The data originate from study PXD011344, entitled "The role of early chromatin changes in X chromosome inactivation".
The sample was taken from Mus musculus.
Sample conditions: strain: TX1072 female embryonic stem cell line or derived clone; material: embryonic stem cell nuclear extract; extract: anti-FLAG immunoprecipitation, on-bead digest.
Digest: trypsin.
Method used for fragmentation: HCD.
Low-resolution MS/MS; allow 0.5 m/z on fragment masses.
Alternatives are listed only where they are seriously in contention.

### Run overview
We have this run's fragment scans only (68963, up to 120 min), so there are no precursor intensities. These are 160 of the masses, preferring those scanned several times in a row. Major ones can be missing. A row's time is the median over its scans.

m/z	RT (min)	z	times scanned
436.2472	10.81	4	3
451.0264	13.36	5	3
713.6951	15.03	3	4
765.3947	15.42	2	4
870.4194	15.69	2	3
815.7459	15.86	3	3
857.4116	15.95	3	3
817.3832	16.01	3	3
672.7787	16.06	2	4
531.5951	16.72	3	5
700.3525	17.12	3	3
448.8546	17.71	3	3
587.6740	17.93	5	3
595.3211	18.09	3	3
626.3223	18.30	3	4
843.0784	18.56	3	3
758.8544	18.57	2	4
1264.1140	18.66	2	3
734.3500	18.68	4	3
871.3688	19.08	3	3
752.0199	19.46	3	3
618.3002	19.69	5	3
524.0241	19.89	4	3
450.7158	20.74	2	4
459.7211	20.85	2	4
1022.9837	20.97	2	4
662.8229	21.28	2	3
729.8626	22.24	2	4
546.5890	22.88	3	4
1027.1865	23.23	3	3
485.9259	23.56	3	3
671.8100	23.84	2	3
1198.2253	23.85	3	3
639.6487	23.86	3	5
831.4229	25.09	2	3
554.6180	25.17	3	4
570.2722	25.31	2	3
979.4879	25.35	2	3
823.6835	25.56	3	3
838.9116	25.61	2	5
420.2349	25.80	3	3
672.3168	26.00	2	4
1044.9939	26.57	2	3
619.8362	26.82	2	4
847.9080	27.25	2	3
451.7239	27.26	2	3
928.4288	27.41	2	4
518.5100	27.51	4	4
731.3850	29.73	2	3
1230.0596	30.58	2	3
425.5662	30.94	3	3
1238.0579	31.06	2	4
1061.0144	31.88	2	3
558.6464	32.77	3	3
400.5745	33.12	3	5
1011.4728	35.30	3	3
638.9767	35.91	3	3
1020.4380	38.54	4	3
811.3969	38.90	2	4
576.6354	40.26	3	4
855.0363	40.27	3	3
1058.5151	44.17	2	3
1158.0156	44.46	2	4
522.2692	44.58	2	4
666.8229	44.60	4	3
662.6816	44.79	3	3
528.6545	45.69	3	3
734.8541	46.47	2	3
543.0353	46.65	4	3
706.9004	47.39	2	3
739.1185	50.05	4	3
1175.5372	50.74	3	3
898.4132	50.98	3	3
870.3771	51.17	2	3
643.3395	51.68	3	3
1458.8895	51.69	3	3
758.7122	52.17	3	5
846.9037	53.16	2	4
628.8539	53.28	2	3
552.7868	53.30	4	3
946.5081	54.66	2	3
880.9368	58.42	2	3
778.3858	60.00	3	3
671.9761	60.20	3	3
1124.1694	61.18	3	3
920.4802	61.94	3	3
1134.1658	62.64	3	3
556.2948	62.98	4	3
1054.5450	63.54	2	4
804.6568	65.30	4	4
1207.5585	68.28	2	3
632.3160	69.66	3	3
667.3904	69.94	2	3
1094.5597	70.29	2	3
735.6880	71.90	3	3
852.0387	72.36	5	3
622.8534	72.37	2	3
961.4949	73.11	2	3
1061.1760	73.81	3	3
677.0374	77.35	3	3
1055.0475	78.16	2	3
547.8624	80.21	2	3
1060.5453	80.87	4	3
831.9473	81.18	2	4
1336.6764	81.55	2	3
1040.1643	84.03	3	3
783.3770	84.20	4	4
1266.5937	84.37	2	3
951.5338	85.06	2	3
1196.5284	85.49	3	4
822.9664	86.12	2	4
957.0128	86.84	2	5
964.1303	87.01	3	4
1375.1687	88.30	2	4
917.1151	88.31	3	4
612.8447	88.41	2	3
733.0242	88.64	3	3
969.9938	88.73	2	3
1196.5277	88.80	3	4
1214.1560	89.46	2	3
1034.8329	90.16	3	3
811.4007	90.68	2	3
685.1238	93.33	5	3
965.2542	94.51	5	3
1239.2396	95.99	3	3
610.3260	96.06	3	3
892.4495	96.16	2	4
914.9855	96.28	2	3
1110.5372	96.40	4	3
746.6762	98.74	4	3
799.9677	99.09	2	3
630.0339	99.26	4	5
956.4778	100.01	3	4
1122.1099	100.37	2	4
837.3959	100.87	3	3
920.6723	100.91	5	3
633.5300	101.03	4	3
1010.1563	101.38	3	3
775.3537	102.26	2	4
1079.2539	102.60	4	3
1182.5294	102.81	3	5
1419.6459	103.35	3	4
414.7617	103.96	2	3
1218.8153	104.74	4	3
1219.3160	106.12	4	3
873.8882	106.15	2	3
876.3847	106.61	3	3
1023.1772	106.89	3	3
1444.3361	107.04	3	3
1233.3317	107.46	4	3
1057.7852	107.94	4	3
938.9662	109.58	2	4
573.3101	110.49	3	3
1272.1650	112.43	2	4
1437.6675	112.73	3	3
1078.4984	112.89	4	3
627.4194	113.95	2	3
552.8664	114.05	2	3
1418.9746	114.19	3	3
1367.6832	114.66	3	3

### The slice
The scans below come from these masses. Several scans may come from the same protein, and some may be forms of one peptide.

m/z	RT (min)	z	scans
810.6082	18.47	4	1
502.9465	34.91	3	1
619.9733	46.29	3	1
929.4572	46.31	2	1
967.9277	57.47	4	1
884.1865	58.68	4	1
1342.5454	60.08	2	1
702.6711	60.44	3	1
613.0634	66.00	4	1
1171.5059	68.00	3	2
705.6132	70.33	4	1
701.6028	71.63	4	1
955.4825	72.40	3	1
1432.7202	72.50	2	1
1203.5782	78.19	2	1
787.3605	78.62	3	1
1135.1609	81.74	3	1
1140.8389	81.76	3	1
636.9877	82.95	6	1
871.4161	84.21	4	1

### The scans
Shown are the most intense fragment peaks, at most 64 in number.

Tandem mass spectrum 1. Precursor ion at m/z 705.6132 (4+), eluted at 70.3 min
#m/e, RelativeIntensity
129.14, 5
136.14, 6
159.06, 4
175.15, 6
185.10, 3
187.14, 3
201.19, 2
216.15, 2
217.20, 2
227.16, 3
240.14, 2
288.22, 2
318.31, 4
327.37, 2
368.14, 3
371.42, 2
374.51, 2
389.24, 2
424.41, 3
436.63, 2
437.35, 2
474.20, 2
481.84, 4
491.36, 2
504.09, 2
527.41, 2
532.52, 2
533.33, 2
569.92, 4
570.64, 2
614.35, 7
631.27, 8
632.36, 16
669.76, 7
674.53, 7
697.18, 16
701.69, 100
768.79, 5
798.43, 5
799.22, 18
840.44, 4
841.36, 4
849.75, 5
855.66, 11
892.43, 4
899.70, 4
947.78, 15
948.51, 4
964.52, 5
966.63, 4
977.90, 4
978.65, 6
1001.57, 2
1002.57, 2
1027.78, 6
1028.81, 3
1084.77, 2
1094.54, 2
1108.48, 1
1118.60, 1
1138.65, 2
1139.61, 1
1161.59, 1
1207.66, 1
Sequence: QQQMHIVDMLSKEIHELQNKVDR
Certainty: 99%
Source protein: Afadin (Afdn, Q9QZQ1)
Labelled peaks: [(175.15, "y1"), (631.27, "y5"), (1001.57, "y8"), (569.92, "y9++"), (798.43, "y13++"), (1027.78, "y17++"), (240.14, "b2-NH3"), (368.14, "b3-NH3"), (1094.54, "b9-NH3")]

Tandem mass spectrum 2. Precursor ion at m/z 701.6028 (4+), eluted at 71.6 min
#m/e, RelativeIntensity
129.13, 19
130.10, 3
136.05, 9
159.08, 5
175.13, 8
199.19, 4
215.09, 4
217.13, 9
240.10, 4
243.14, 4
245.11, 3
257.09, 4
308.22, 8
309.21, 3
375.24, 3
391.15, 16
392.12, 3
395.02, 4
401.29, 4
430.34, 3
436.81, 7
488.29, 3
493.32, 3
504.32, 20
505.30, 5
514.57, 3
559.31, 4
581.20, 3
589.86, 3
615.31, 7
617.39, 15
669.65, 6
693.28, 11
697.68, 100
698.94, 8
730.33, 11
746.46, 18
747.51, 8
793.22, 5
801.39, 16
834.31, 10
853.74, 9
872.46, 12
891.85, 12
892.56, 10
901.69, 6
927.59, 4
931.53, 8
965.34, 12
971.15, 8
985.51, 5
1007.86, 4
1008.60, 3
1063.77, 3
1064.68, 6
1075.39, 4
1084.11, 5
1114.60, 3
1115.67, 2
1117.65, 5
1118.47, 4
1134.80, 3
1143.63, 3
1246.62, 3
Sequence: QQLGHIEAWAEKQGLELAADCHLSR
Certainty: 99%
Source protein: Afadin (Afdn, Q9QZQ1)
Labelled peaks: [(175.13, "y1"), (375.24, "y3"), (615.31, "y5"), (308.22, "y5++"), (730.33, "y6"), (801.39, "y7"), (401.29, "y7++"), (872.46, "y8"), (436.81, "y8++"), (985.51, "y9"), (493.32, "y9++"), (1114.60, "y10"), (892.56, "y24+++"), (257.09, "b2"), (129.13, "b2++"), (245.11, "y2-NH3"), (240.10, "b2-NH3"), (1117.65, "b10-NH3"), (1246.62, "b11-NH3"), (159.08, "immonium W"), (1115.67, "y10 isotope"), (1118.47, "b10-NH3 isotope")]

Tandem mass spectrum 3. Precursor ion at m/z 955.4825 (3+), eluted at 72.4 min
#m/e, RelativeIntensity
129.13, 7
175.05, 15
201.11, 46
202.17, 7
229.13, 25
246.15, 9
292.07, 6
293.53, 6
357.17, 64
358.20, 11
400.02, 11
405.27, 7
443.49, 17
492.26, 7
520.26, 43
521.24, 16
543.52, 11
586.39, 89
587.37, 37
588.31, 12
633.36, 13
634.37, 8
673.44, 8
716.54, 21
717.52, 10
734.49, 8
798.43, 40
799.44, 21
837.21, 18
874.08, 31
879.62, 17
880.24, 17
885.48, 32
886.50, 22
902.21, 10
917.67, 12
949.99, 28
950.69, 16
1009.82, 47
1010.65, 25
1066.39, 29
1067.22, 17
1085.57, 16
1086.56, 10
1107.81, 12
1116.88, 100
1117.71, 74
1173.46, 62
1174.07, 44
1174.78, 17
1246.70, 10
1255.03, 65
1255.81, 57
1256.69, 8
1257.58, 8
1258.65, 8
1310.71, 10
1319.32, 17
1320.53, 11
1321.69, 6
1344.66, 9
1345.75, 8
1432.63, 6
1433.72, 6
Sequence: DLQYITISKEELSSGDSLSPDPWKR
Certainty: 99%
Source protein: Afadin (Afdn, Q9QZQ1)
Labelled peaks: [(175.05, "y1"), (586.39, "y4"), (798.43, "y6"), (400.02, "y6++"), (885.48, "y7"), (1085.57, "y9"), (543.52, "y9++"), (1257.58, "y11"), (1344.66, "y12"), (716.54, "y13++"), (902.21, "y16++"), (1009.82, "y18++"), (1066.39, "y19++"), (1116.88, "y20++"), (1173.46, "y21++"), (1255.03, "y22++"), (879.62, "y23+++"), (229.13, "b2"), (357.17, "b3"), (520.26, "b4"), (633.36, "b5"), (734.49, "b6"), (1433.72, "b12"), (1107.81, "y20-H2O++"), (201.11, "a2"), (492.26, "a4"), (837.21, "y15++ or y22+++"), (358.20, "b3 isotope"), (521.24, "b4 isotope"), (587.37, "y4 isotope"), (799.44, "y6 isotope"), (886.50, "y7 isotope"), (1086.56, "y9 isotope")]

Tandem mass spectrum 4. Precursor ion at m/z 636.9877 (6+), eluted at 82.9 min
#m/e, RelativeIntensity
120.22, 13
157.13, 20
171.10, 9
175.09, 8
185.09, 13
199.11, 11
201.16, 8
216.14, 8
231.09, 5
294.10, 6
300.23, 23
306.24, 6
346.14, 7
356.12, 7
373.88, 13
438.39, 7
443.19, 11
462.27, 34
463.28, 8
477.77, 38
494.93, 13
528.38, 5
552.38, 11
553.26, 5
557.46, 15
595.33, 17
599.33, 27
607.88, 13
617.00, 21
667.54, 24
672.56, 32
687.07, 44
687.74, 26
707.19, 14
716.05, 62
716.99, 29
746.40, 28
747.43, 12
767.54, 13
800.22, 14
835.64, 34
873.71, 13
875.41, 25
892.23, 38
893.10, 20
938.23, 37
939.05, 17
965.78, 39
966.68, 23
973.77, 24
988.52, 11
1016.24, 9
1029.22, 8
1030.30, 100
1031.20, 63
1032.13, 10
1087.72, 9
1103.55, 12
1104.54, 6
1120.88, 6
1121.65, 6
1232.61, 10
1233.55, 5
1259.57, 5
Sequence: LADIIHHWNANRLDLFEISQPTEDLEFHGVMR
Certainty: 99%
Source protein: Afadin (Afdn, Q9QZQ1)
Labelled peaks: [(175.09, "y1"), (306.24, "y2"), (462.27, "y4"), (599.33, "y5"), (746.40, "y6"), (373.88, "y6++"), (875.41, "y7"), (438.39, "y7++"), (988.52, "y8"), (494.93, "y8++"), (1103.55, "y9"), (552.38, "y9++"), (1232.61, "y10"), (617.00, "y10++"), (667.54, "y11++"), (716.05, "y12++"), (185.09, "b2"), (835.64, "b14++"), (892.23, "b15++"), (965.78, "b16++"), (1030.30, "b17++"), (687.07, "b17+++"), (157.13, "a2 or y1-H2O"), (300.23, "b3 or y5++"), (120.22, "immonium F"), (463.28, "y4 isotope"), (747.43, "y6 isotope"), (1104.54, "y9 isotope"), (1233.55, "y10 isotope")]

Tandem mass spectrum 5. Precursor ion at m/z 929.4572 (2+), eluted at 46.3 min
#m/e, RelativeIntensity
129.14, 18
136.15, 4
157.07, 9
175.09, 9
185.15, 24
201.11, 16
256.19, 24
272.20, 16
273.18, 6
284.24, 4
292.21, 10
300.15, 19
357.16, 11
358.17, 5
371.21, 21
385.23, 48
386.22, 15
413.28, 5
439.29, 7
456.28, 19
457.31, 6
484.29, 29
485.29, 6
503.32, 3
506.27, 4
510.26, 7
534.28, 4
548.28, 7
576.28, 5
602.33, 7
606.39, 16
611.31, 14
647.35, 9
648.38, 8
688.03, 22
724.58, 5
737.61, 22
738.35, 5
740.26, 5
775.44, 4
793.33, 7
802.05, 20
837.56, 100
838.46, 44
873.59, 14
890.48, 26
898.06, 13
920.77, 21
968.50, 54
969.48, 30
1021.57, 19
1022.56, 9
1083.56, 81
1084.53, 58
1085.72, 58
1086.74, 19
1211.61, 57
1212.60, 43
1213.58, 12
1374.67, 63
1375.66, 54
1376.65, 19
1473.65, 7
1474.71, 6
Sequence: LAAEVYKDMPETSFTR
Certainty: 99%
Source protein: Afadin (Afdn, Q9QZQ1)
Labelled peaks: [(175.09, "y1"), (510.26, "y4"), (611.31, "y5"), (740.26, "y6"), (968.50, "y8"), (1083.56, "y9"), (1211.61, "y10"), (606.39, "y10++"), (1374.67, "y11"), (688.03, "y11++"), (1473.65, "y12"), (737.61, "y12++"), (802.05, "y13++"), (185.15, "b2"), (256.19, "b3"), (385.23, "b4"), (484.29, "b5"), (647.35, "b6"), (775.44, "b7"), (890.48, "b8"), (1021.57, "b9"), (357.16, "a4"), (456.28, "a5"), (157.07, "a2 or y1-H2O"), (837.56, "y7 or y14++"), (920.77, "prec-H2O++"), (136.15, "immonium Y"), (386.22, "b4 isotope"), (485.29, "b5 isotope"), (969.48, "y8 isotope"), (1022.56, "b9 isotope"), (1084.53, "y9 isotope"), (1212.60, "y10 isotope"), (1375.66, "y11 isotope"), (1474.71, "y12 isotope")]

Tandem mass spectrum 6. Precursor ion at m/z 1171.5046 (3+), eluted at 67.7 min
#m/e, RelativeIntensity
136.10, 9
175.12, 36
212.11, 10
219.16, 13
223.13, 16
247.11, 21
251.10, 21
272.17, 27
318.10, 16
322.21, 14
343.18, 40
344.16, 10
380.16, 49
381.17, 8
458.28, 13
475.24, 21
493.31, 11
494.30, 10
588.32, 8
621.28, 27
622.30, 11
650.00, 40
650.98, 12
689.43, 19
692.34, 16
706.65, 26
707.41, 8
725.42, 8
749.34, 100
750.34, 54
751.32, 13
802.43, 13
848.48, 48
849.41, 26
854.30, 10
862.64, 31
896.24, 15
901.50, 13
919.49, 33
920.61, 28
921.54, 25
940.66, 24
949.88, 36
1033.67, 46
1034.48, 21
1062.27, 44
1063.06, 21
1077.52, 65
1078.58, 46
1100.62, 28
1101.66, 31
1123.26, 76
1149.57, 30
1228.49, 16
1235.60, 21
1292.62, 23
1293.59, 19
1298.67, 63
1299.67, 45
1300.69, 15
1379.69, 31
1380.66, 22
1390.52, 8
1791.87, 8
Sequence: FVAYDEEEEDYGPAGPNSYSGSAGTAVGAYDAPR
Certainty: 99%
Source protein: Afadin (Afdn, Q9QZQ1)
Labelled peaks: [(175.12, "y1"), (272.17, "y2"), (343.18, "y3"), (458.28, "y4"), (621.28, "y5"), (692.34, "y6"), (749.34, "y7"), (848.48, "y8"), (919.49, "y9"), (1077.52, "y11"), (1235.60, "y13"), (1292.62, "y14"), (1379.69, "y15"), (949.88, "y20++"), (1033.67, "y22++"), (1062.27, "y23++"), (247.11, "b2"), (318.10, "b3"), (725.42, "b6"), (854.30, "b7"), (1390.52, "b11"), (901.50, "y9-H2O"), (940.66, "y20-H2O++"), (219.16, "a2"), (136.10, "immonium Y"), (622.30, "y5 isotope"), (750.34, "y7 isotope"), (849.41, "y8 isotope"), (1078.58, "y11 isotope"), (1293.59, "y14 isotope"), (1380.66, "y15 isotope")]

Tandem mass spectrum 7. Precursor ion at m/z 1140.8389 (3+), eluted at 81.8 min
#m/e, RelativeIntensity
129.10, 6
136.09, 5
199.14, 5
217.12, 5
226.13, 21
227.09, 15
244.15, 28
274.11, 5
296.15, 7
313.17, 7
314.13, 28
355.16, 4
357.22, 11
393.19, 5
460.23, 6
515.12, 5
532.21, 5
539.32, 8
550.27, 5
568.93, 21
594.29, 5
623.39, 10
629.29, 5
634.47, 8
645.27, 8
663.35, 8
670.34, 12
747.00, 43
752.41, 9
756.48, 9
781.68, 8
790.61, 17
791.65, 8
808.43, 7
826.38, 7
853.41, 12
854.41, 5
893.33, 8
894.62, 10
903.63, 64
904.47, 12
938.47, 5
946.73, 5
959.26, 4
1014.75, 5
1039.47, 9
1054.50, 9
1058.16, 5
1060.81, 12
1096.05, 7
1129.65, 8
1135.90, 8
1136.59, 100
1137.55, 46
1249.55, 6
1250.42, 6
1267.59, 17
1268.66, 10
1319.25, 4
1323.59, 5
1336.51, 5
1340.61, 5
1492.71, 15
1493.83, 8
Sequence: SEGFELYNNSAQNGSP(ox)ESPQMPWTEYSEPK as its M+1 isotope
Certainty: 85%
Source protein: Afadin (Afdn, Q9QZQ1)
Labelled peaks: [(244.15, "y2"), (460.23, "y4"), (623.39, "y5"), (752.41, "y6"), (853.41, "y7"), (1039.47, "y8"), (1136.59, "y9"), (568.93, "y9++"), (1267.59, "y10"), (634.47, "y10++"), (1492.71, "y12"), (747.00, "y12++"), (790.61, "y13++"), (217.12, "b2"), (274.11, "b3"), (550.27, "b5"), (663.35, "b6"), (826.38, "b7"), (1054.50, "b9"), (1340.61, "b12"), (756.48, "b14++"), (129.10, "y1-H2O"), (226.13, "y2-H2O"), (355.16, "y3-H2O"), (1249.55, "y10-H2O"), (199.14, "b2-H2O"), (532.21, "b5-H2O"), (645.27, "b6-H2O"), (808.43, "b7-H2O"), (1323.59, "b12-NH3"), (393.19, "a4"), (136.09, "immonium Y"), (854.41, "y7 isotope"), (1137.55, "y9 isotope"), (1268.66, "y10 isotope"), (1493.83, "y12 isotope")]

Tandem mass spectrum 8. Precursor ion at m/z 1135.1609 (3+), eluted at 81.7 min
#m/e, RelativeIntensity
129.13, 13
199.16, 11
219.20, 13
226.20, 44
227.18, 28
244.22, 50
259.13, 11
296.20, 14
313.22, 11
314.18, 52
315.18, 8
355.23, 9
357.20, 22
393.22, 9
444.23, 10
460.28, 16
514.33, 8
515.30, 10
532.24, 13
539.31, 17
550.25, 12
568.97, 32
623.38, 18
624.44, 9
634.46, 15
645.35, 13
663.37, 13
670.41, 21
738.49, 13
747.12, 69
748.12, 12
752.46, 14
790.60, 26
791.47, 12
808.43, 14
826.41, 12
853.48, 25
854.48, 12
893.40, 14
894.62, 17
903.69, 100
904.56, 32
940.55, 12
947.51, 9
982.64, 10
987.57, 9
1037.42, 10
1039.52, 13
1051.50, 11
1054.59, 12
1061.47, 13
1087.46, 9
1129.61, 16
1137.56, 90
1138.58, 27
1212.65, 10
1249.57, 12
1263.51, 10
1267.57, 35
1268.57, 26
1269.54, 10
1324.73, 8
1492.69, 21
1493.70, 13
Sequence: SEGFELYNNSAQNGSPESPQMPWTEYSEPK
Certainty: 99%
Source protein: Afadin (Afdn, Q9QZQ1)
Labelled peaks: [(244.22, "y2"), (460.28, "y4"), (623.38, "y5"), (752.46, "y6"), (853.48, "y7"), (1039.52, "y8"), (568.97, "y9++"), (1267.57, "y10"), (634.46, "y10++"), (1492.69, "y12"), (747.12, "y12++"), (790.60, "y13++"), (903.69, "y15++"), (550.25, "b5"), (663.37, "b6"), (826.41, "b7"), (940.55, "b8"), (1054.59, "b9"), (1212.65, "b11"), (129.13, "y1-H2O"), (226.20, "y2-H2O"), (355.23, "y3-H2O"), (1249.57, "y10-H2O"), (894.62, "y15-H2O++"), (199.16, "b2-H2O"), (532.24, "b5-H2O"), (645.35, "b6-H2O"), (808.43, "b7-H2O"), (1037.42, "b9-NH3"), (393.22, "a4"), (624.44, "y5 isotope"), (854.48, "y7 isotope"), (1268.57, "y10 isotope")]

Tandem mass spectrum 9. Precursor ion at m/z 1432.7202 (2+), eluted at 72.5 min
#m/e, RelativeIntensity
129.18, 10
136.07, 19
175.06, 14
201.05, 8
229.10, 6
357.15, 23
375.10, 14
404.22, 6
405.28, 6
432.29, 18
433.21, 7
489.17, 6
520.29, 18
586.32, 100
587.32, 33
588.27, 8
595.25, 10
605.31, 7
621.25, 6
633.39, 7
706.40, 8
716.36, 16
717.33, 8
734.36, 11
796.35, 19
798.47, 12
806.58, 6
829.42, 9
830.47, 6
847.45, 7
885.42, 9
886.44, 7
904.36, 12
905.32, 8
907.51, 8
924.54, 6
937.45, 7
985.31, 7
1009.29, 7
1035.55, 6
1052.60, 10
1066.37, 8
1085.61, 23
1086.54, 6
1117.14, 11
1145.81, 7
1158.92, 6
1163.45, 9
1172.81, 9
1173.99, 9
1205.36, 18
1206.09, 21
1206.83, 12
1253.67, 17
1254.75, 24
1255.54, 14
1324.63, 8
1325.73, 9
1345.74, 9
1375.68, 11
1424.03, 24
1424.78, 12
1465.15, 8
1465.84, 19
The same neutral mass as scan 3, in a different charge state and at about the same time. Shared peaks include that scan's b5, b6, y1, y4, y6, y7, y9 and y22++.
Sequence: DLQYITISKEELSSGDSLSPDPWKR
Certainty: 99%
Source protein: Afadin (Afdn, Q9QZQ1)
Labelled peaks: [(175.06, "y1"), (489.17, "y3"), (586.32, "y4"), (798.47, "y6"), (885.42, "y7"), (1085.61, "y9"), (1254.75, "y22++"), (1375.68, "y24++"), (229.10, "b2"), (357.15, "b3"), (520.29, "b4"), (633.39, "b5"), (734.36, "b6"), (847.45, "b7"), (1345.74, "b24++"), (716.36, "b6-H2O"), (829.42, "b7-H2O"), (201.05, "a2"), (605.31, "a5"), (706.40, "a6"), (1424.03, "prec-H2O++"), (136.07, "immonium Y"), (587.32, "y4 isotope"), (886.44, "y7 isotope"), (1086.54, "y9 isotope")]

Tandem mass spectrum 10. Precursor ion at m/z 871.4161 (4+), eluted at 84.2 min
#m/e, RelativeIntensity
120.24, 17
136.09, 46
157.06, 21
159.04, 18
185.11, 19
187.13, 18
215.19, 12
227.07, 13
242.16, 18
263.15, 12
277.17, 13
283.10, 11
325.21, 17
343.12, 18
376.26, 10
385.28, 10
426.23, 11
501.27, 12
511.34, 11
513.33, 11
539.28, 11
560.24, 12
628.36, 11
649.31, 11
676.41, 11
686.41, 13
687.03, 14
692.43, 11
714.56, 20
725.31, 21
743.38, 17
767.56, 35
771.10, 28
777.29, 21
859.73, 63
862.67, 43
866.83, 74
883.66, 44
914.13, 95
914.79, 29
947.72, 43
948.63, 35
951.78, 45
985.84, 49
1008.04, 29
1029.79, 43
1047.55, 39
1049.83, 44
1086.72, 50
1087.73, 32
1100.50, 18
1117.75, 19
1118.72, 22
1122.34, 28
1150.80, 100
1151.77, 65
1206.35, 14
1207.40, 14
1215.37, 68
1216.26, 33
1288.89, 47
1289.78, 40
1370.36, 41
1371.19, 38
Sequence: SPGTWTIYFEGADYESHLMREN(deam)AELAQPLR
Certainty: 55%
Next best: SPGTWTIYFEGADYESHLMRENAELAQ(deam)PLR (confidence 15%); SPGTWTIYFEGADYESHLMRENAELAQPLR as its M+1 isotope (confidence 5%)
Source protein: Afadin (Afdn, Q9QZQ1), if the peptide is right
Labelled peaks, assuming the first: [(385.28, "y3"), (513.33, "y4"), (649.31, "y11++"), (883.66, "y15++"), (947.72, "y16++"), (1029.79, "y17++"), (687.03, "y17+++"), (1122.34, "y19++"), (1150.80, "y20++"), (1215.37, "y21++"), (1288.89, "y22++"), (1370.36, "y23++"), (914.13, "y23+++"), (951.78, "y24+++"), (985.84, "y25+++"), (1047.55, "y26+++"), (1100.50, "y28+++"), (185.11, "b2"), (242.16, "b3"), (343.12, "b4"), (743.38, "b7"), (325.21, "b4-H2O"), (511.34, "b5-H2O"), (501.27, "a5"), (157.06, "a2 or y1-H2O"), (725.31, "b7-H2O or y18+++"), (859.73, "b15++ or y22+++"), (866.83, "prec-H2O++++"), (120.24, "immonium F"), (136.09, "immonium Y"), (159.04, "immonium W")]

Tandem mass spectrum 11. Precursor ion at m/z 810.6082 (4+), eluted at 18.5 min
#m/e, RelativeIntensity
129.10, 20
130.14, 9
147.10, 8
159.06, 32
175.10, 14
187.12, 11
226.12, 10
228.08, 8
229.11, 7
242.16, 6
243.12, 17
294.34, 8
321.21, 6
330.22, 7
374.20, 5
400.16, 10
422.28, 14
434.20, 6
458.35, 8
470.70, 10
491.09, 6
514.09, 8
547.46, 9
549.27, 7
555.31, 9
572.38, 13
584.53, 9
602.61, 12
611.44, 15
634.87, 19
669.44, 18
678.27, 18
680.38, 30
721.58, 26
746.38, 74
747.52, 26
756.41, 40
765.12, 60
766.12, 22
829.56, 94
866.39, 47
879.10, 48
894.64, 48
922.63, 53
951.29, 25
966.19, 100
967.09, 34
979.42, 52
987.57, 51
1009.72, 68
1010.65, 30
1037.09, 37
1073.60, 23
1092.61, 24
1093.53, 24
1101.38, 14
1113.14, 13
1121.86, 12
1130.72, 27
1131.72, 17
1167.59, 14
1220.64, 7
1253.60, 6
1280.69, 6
Sequence: KCDSDMWINQSSSVESSTSSQEHLNHSSK as its M+1 isotope
Certainty: 98%
Source protein: Afadin (Afdn, Q9QZQ1)
Labelled peaks: [(147.10, "y1"), (321.21, "y3"), (458.35, "y4"), (572.38, "y5"), (1253.60, "y11"), (721.58, "y13++"), (765.12, "y14++"), (829.56, "y15++"), (879.10, "y16++"), (922.63, "y17++"), (966.19, "y18++"), (1009.72, "y19++"), (1073.60, "y20++"), (1130.72, "y21++"), (434.20, "b4"), (549.27, "b5"), (680.38, "b6"), (866.39, "b7"), (979.42, "b8"), (1093.53, "b9"), (547.46, "b9++"), (611.44, "b10++"), (1037.09, "b19++"), (129.10, "y1-H2O"), (555.31, "y5-NH3"), (330.22, "b3-NH3"), (159.06, "immonium W")]

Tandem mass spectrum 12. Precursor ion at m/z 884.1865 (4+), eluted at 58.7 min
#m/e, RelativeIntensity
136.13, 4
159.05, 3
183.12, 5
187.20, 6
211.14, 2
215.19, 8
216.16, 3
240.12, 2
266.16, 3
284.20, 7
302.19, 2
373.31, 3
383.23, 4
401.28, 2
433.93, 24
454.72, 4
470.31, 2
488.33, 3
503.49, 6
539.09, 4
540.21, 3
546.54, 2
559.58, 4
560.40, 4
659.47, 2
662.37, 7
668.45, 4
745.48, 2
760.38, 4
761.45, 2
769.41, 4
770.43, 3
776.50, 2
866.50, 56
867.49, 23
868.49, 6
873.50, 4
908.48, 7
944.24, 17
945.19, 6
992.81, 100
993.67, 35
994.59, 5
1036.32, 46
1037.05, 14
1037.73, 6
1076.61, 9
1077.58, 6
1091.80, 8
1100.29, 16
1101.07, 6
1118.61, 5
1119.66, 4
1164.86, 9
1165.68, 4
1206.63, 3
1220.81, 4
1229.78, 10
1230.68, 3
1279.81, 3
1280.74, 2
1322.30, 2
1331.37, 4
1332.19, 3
Sequence: ITSVSTGNLCTEEQSPPPRPEAYPIPTQTYTR
Certainty: 99%
Source protein: Afadin (Afdn, Q9QZQ1)
Labelled peaks: [(668.45, "y5"), (769.41, "y6"), (866.50, "y7"), (433.93, "y7++"), (1076.61, "y9"), (944.24, "y16++"), (992.81, "y17++"), (1036.32, "y18++"), (1100.29, "y19++"), (1164.86, "y20++"), (1279.81, "y22++"), (1331.37, "y23++"), (215.19, "b2"), (302.19, "b3"), (401.28, "b4"), (488.33, "b5"), (760.38, "b8"), (873.50, "b9"), (1206.63, "b12"), (1229.78, "b23++"), (284.20, "b3-H2O"), (383.23, "b4-H2O"), (470.31, "b5-H2O"), (187.20, "a2"), (136.13, "immonium Y"), (761.45, "b8 isotope"), (867.49, "y7 isotope")]

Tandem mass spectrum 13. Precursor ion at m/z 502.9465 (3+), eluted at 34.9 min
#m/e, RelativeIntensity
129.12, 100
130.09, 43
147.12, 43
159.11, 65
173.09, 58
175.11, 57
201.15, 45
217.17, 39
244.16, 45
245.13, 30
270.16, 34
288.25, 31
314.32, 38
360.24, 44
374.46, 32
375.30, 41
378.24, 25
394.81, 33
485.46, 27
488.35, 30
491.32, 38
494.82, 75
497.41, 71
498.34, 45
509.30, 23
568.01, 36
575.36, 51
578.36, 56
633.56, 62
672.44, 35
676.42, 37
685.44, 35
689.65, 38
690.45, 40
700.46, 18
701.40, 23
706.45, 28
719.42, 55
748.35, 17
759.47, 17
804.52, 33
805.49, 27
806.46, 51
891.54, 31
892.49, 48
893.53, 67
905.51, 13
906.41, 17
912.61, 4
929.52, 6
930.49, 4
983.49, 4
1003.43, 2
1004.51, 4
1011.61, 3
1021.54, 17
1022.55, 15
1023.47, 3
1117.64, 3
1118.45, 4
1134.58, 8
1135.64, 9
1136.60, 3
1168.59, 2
Sequence: KLMLEWQFQKR
Certainty: 99%
Source protein: Afadin (Afdn, Q9QZQ1)
Labelled peaks: [(175.11, "y1"), (578.36, "y4"), (706.45, "y5"), (892.49, "y6"), (1021.54, "y7"), (1134.58, "y8"), (568.01, "y8++"), (633.56, "y9++"), (929.52, "b7"), (1003.43, "y7-H2O"), (1004.51, "y7-NH3"), (1117.64, "y8-NH3"), (912.61, "b7-NH3"), (159.11, "immonium W"), (930.49, "b7 isotope")]

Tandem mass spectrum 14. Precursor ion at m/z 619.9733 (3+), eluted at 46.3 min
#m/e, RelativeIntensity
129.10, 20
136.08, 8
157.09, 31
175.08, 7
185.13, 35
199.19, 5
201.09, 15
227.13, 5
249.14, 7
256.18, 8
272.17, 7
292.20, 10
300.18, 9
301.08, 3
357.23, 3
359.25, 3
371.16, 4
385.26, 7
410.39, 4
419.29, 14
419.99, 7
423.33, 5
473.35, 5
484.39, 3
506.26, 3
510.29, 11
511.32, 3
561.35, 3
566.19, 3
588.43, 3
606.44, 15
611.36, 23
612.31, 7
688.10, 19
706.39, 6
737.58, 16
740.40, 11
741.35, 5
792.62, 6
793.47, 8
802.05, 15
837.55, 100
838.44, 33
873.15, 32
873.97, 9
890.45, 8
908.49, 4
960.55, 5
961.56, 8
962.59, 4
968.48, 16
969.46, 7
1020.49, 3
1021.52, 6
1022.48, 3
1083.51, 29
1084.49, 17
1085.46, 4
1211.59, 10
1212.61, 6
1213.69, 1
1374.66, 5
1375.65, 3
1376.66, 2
The same neutral mass as scan 5, in a different charge state and at about the same time. Shared peaks include that scan's y8, y9, y10, y10++, y11, y11++, y12++ and y13++.
Sequence: LAAEVYKDMPETSFTR
Certainty: 99%
Source protein: Afadin (Afdn, Q9QZQ1)
Labelled peaks: [(175.08, "y1"), (423.33, "y3"), (510.29, "y4"), (611.36, "y5"), (740.40, "y6"), (419.29, "y7++"), (968.48, "y8"), (1083.51, "y9"), (1211.59, "y10"), (606.44, "y10++"), (1374.66, "y11"), (688.10, "y11++"), (737.58, "y12++"), (802.05, "y13++"), (873.15, "y15++"), (185.13, "b2"), (256.18, "b3"), (385.26, "b4"), (484.39, "b5"), (890.45, "b8"), (1021.52, "b9"), (357.23, "a4"), (157.09, "y1-H2O or a2"), (837.55, "y14++ or y7"), (136.08, "immonium Y"), (612.31, "y5 isotope"), (741.35, "y6 isotope"), (969.46, "y8 isotope"), (1022.48, "b9 isotope"), (1084.49, "y9 isotope"), (1212.61, "y10 isotope"), (1375.65, "y11 isotope")]

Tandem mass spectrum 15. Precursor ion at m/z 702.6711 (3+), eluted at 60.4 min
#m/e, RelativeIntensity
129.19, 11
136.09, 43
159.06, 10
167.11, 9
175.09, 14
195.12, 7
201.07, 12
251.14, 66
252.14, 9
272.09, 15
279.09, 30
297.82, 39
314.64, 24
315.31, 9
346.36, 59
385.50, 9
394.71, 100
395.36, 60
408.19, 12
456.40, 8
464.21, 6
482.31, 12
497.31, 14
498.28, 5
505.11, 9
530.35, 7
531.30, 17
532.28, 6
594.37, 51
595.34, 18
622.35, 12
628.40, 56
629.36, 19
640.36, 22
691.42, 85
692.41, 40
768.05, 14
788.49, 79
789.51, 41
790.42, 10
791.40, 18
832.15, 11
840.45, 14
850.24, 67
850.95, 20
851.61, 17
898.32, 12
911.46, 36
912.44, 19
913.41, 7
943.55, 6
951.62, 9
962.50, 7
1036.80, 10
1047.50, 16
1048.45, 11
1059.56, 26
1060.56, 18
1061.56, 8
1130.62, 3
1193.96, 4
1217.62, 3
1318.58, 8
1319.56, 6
Sequence: DYEPPSLSSAPCAPPPPPQR
Certainty: 99%
Source protein: Afadin (Afdn, Q9QZQ1)
Labelled peaks: [(175.09, "y1"), (497.31, "y4"), (594.37, "y5"), (297.82, "y5++"), (691.42, "y6"), (346.36, "y6++"), (788.49, "y7"), (394.71, "y7++"), (962.50, "y9"), (1059.56, "y10"), (530.35, "y10++"), (1130.62, "y11"), (1217.62, "y12"), (850.24, "y17++"), (279.09, "b2"), (408.19, "b3"), (505.11, "b4"), (1047.50, "b10"), (1318.58, "b13"), (251.14, "a2"), (136.09, "immonium Y"), (498.28, "y4 isotope"), (595.34, "y5 isotope"), (692.41, "y6 isotope"), (789.51, "y7 isotope"), (1048.45, "b10 isotope"), (1060.56, "y10 isotope"), (1319.56, "b13 isotope")]

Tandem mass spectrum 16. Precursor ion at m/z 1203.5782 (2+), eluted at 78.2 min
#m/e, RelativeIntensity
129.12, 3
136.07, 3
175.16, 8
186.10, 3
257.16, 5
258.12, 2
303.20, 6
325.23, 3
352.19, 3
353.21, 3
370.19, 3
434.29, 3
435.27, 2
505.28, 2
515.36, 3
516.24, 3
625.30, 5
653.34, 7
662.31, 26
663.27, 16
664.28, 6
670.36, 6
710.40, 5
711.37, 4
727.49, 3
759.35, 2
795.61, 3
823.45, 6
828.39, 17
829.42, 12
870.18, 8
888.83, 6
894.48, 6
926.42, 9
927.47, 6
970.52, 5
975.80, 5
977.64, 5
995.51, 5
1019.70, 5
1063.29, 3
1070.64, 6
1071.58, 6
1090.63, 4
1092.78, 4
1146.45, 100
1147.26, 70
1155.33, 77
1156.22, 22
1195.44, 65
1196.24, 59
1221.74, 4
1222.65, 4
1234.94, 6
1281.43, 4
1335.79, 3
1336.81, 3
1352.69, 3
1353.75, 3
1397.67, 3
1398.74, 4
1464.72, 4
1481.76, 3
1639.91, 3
Sequence: QGAIYHGLATLLNQPS(ph)PMMQR
Certainty: 95%
Source protein: Afadin (Afdn, Q9QZQ1)
Labelled peaks: [(175.16, "y1"), (303.20, "y2"), (434.29, "y3"), (662.31, "y5"), (926.42, "y7"), (186.10, "b2"), (257.16, "b3"), (370.19, "b4"), (670.36, "b6"), (727.49, "b7"), (1352.69, "b13"), (828.39, "y7-H3PO4"), (1070.64, "y9-H3PO4"), (1397.67, "y12-H3PO4"), (1090.63, "y20-H3PO4++"), (352.19, "b4-H2O"), (353.21, "b4-NH3"), (515.36, "b5-H2O"), (653.34, "b6-NH3"), (710.40, "b7-NH3"), (823.45, "b8-NH3"), (894.48, "b9-NH3"), (995.51, "b10-NH3"), (1221.74, "b12-NH3"), (1335.79, "b13-NH3"), (505.28, "a5"), (1195.44, "prec-NH3++"), (136.07, "immonium Y"), (927.47, "y7 isotope"), (1336.81, "b13-NH3 isotope"), (1353.75, "b13 isotope")]

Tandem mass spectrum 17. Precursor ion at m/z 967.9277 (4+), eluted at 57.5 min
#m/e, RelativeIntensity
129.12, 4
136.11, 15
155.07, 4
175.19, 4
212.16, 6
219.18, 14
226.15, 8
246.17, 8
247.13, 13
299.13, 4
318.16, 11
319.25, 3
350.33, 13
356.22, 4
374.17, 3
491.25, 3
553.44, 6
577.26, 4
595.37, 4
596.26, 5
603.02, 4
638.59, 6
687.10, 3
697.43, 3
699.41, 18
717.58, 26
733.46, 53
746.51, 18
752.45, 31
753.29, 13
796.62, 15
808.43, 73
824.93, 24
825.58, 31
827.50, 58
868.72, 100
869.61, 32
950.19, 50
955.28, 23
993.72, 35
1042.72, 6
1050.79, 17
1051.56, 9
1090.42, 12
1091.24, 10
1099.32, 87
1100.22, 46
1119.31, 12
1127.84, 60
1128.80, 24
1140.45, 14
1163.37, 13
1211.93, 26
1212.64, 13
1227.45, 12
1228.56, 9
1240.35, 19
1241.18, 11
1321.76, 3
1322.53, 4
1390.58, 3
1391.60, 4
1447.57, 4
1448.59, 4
Against scan 6, this peptide measures about 356.19 Da heavier. Recurring here: scan 6's b2, b3, b11 and y1. Moved by the same mass, divided by the ion's charge: scan 6's y3 to 699.41 (y6 here), y20++ to 1127.84 (y23++ here), y22++ to 1211.93 (y25++ here), y23++ to 1240.35 (y26++ here).
Sequence: FVAYDEEEEDYGPAGPNSYSGSAGTAVGAYDAPREAR
Certainty: 99%
Source protein: Afadin (Afdn, Q9QZQ1)
Labelled peaks: [(175.19, "y1"), (246.17, "y2"), (699.41, "y6"), (350.33, "y6++"), (553.44, "y10++"), (603.02, "y11++"), (638.59, "y12++"), (717.58, "y14++"), (796.62, "y16++"), (824.93, "y17++"), (868.72, "y18++"), (950.19, "y19++"), (993.72, "y20++"), (1050.79, "y21++"), (1099.32, "y22++"), (733.46, "y22+++"), (1127.84, "y23++"), (752.45, "y23+++"), (1163.37, "y24++"), (1211.93, "y25++"), (1240.35, "y26++"), (827.50, "y26+++"), (1321.76, "y27++"), (247.13, "b2"), (318.16, "b3"), (596.26, "b5"), (1227.45, "b10"), (1390.58, "b11"), (1447.57, "b12"), (219.18, "a2"), (808.43, "y25+++ or b14++"), (136.11, "immonium Y"), (1228.56, "b10 isotope"), (1448.59, "b12 isotope")]

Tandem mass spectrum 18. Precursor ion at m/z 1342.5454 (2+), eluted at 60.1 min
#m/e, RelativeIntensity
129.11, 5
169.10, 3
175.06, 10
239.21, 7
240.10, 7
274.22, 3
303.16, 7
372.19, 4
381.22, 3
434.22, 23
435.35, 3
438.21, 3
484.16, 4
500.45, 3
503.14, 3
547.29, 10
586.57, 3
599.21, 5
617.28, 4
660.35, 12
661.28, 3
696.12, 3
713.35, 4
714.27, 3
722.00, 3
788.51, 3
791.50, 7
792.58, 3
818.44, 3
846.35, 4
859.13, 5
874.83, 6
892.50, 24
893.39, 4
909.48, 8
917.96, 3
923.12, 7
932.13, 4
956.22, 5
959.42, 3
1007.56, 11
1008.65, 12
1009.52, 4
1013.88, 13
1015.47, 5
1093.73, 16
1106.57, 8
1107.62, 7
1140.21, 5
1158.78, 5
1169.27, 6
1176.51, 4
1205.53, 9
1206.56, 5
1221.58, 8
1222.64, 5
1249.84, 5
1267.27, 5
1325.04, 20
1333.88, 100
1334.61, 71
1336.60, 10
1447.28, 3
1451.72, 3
Sequence: QKDEDDDEEEDDDVDTMLIMQR
Certainty: 99%
Source protein: Afadin (Afdn, Q9QZQ1)
Labelled peaks: [(175.06, "y1"), (303.16, "y2"), (434.22, "y3"), (547.29, "y4"), (660.35, "y5"), (791.50, "y6"), (892.50, "y7"), (1007.56, "y8"), (1106.57, "y9"), (1221.58, "y10"), (1336.60, "y11"), (1451.72, "y12"), (372.19, "b3"), (846.35, "b7"), (239.21, "b2-H2O"), (240.10, "b2-NH3"), (484.16, "b4-NH3"), (599.21, "b5-NH3"), (713.35, "b6-H2O"), (818.44, "a7"), (1205.53, "a10 or y20-H2O++"), (1333.88, "prec-H2O++"), (435.35, "y3 isotope"), (661.28, "y5 isotope"), (792.58, "y6 isotope"), (893.39, "y7 isotope"), (1107.62, "y9 isotope"), (1222.64, "y10 isotope")]

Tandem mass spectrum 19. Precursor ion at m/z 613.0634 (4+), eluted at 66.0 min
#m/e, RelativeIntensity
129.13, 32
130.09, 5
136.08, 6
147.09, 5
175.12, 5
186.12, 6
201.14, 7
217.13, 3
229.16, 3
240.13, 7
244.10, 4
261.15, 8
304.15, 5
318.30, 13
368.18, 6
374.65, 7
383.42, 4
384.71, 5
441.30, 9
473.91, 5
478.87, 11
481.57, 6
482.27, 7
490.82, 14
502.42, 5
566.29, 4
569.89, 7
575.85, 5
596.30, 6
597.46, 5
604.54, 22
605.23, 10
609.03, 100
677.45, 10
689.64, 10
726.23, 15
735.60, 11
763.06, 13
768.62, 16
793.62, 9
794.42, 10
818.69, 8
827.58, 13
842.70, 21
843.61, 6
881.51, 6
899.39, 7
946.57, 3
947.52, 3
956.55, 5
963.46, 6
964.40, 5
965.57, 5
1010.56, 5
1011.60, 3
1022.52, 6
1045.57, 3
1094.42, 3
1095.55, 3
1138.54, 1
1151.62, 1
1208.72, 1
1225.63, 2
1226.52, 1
Compared with scan 1, the neutral mass is about 370.20 Da lighter. Shifted by that mass, divided by the ion's charge: that scan's y5 to 261.15 (y2 here), y9++ to 384.71 (y6++ here), y17++ to 842.70 (y14++ here).
Sequence: QQQMHIVDMLSKEIHELQNK
Certainty: 99%
Source protein: Afadin (Afdn, Q9QZQ1)
Labelled peaks: [(147.09, "y1"), (261.15, "y2"), (502.42, "y4"), (384.71, "y6++"), (881.51, "y7"), (1010.56, "y8"), (1138.54, "y9"), (569.89, "y9++"), (1225.63, "y10"), (735.60, "y12++"), (842.70, "y14++"), (129.13, "y1-H2O"), (244.10, "y2-NH3"), (240.13, "b2-NH3"), (368.18, "b3-NH3"), (318.30, "b5-H2O++"), (963.46, "b8-NH3"), (1094.42, "b9-NH3"), (229.16, "a2"), (441.30, "y7++ or y11-H2O+++"), (490.82, "b8++ or y12+++"), (964.40, "b8-NH3 isotope"), (1011.60, "y8 isotope"), (1226.52, "y10 isotope")]

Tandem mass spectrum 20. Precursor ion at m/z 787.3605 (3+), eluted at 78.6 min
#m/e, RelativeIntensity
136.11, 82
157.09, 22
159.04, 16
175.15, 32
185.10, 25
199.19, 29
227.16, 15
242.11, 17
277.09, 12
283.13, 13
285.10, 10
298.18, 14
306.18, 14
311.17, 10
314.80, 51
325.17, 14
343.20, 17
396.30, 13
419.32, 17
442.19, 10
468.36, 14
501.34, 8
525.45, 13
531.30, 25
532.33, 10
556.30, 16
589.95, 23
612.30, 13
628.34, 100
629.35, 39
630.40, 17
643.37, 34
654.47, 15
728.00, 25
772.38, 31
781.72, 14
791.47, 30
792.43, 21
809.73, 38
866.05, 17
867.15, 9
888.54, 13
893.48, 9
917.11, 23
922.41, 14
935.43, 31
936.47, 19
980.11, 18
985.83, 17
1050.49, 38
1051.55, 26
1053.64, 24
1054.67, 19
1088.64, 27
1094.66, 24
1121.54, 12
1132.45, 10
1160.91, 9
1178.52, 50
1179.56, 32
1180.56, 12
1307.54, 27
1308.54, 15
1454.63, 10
Sequence: SPGTWTIYFEGADYESHLMR
Certainty: 99%
Source protein: Afadin (Afdn, Q9QZQ1)
Labelled peaks: [(175.15, "y1"), (306.18, "y2"), (419.32, "y3"), (556.30, "y4"), (643.37, "y5"), (772.38, "y6"), (935.43, "y7"), (468.36, "y7++"), (1050.49, "y8"), (1121.54, "y9"), (1178.52, "y10"), (589.95, "y10++"), (1307.54, "y11"), (654.47, "y11++"), (1454.63, "y12"), (728.00, "y12++"), (809.73, "y13++"), (866.05, "y14++"), (1088.64, "y18++"), (185.10, "b2"), (242.11, "b3"), (343.20, "b4"), (1053.64, "b9"), (325.17, "b4-H2O"), (612.30, "b6-H2O"), (501.34, "a5"), (157.09, "a2 or y1-H2O"), (781.72, "prec-H2O+++"), (136.11, "immonium Y"), (159.04, "immonium W"), (936.47, "y7 isotope"), (1051.55, "y8 isotope"), (1054.67, "b9 isotope"), (1179.56, "y10 isotope"), (1308.54, "y11 isotope")]

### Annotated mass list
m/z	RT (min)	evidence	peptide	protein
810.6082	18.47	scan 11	KCDSDMWINQSSSVESSTSSQEHLNHSSK as its M+1 isotope	Afdn
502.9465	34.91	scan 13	KLMLEWQFQKR	Afdn
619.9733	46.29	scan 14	LAAEVYKDMPETSFTR	Afdn
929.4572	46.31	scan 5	LAAEVYKDMPETSFTR	Afdn
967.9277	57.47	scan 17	FVAYDEEEEDYGPAGPNSYSGSAGTAVGAYDAPREAR	Afdn
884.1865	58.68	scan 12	ITSVSTGNLCTEEQSPPPRPEAYPIPTQTYTR	Afdn
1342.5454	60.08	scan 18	QKDEDDDEEEDDDVDTMLIMQR	Afdn
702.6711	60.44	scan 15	DYEPPSLSSAPCAPPPPPQR	Afdn
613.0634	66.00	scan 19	QQQMHIVDMLSKEIHELQNK	Afdn
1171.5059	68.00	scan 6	FVAYDEEEEDYGPAGPNSYSGSAGTAVGAYDAPR	Afdn
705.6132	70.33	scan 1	QQQMHIVDMLSKEIHELQNKVDR	Afdn
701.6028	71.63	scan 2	QQLGHIEAWAEKQGLELAADCHLSR	Afdn
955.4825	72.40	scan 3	DLQYITISKEELSSGDSLSPDPWKR	Afdn
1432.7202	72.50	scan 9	DLQYITISKEELSSGDSLSPDPWKR	Afdn
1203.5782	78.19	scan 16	QGAIYHGLATLLNQPS(ph)PMMQR	Afdn
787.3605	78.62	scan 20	SPGTWTIYFEGADYESHLMR	Afdn
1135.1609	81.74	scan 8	SEGFELYNNSAQNGSPESPQMPWTEYSEPK	Afdn
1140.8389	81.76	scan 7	SEGFELYNNSAQNGSP(ox)ESPQMPWTEYSEPK as its M+1 isotope	Afdn
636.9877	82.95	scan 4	LADIIHHWNANRLDLFEISQPTEDLEFHGVMR	Afdn
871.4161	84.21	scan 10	SPGTWTIYFEGADYESHLMREN(deam)AELAQPLR (uncertain)	Afdn, if the peptide is right

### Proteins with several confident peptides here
- Scans 1, 2, 3, 4, 5, 6, 7, 8, 9, 11, 12, 13, 14, 15, 16, 17, 18, 19 and 20: 16 peptides of Afadin (Afdn, Q9QZQ1). These scans cover residues 13-44, 198-213, 821-845, 973-992, 1092-1112, 1126-1155, 1197-1228, 1299-1327, 1492-1516, 1525-1547, 1557-1567, 1573-1594, 1689-1708 and 1728-1764 of its 1820 residues. Scan 10 may belong here too.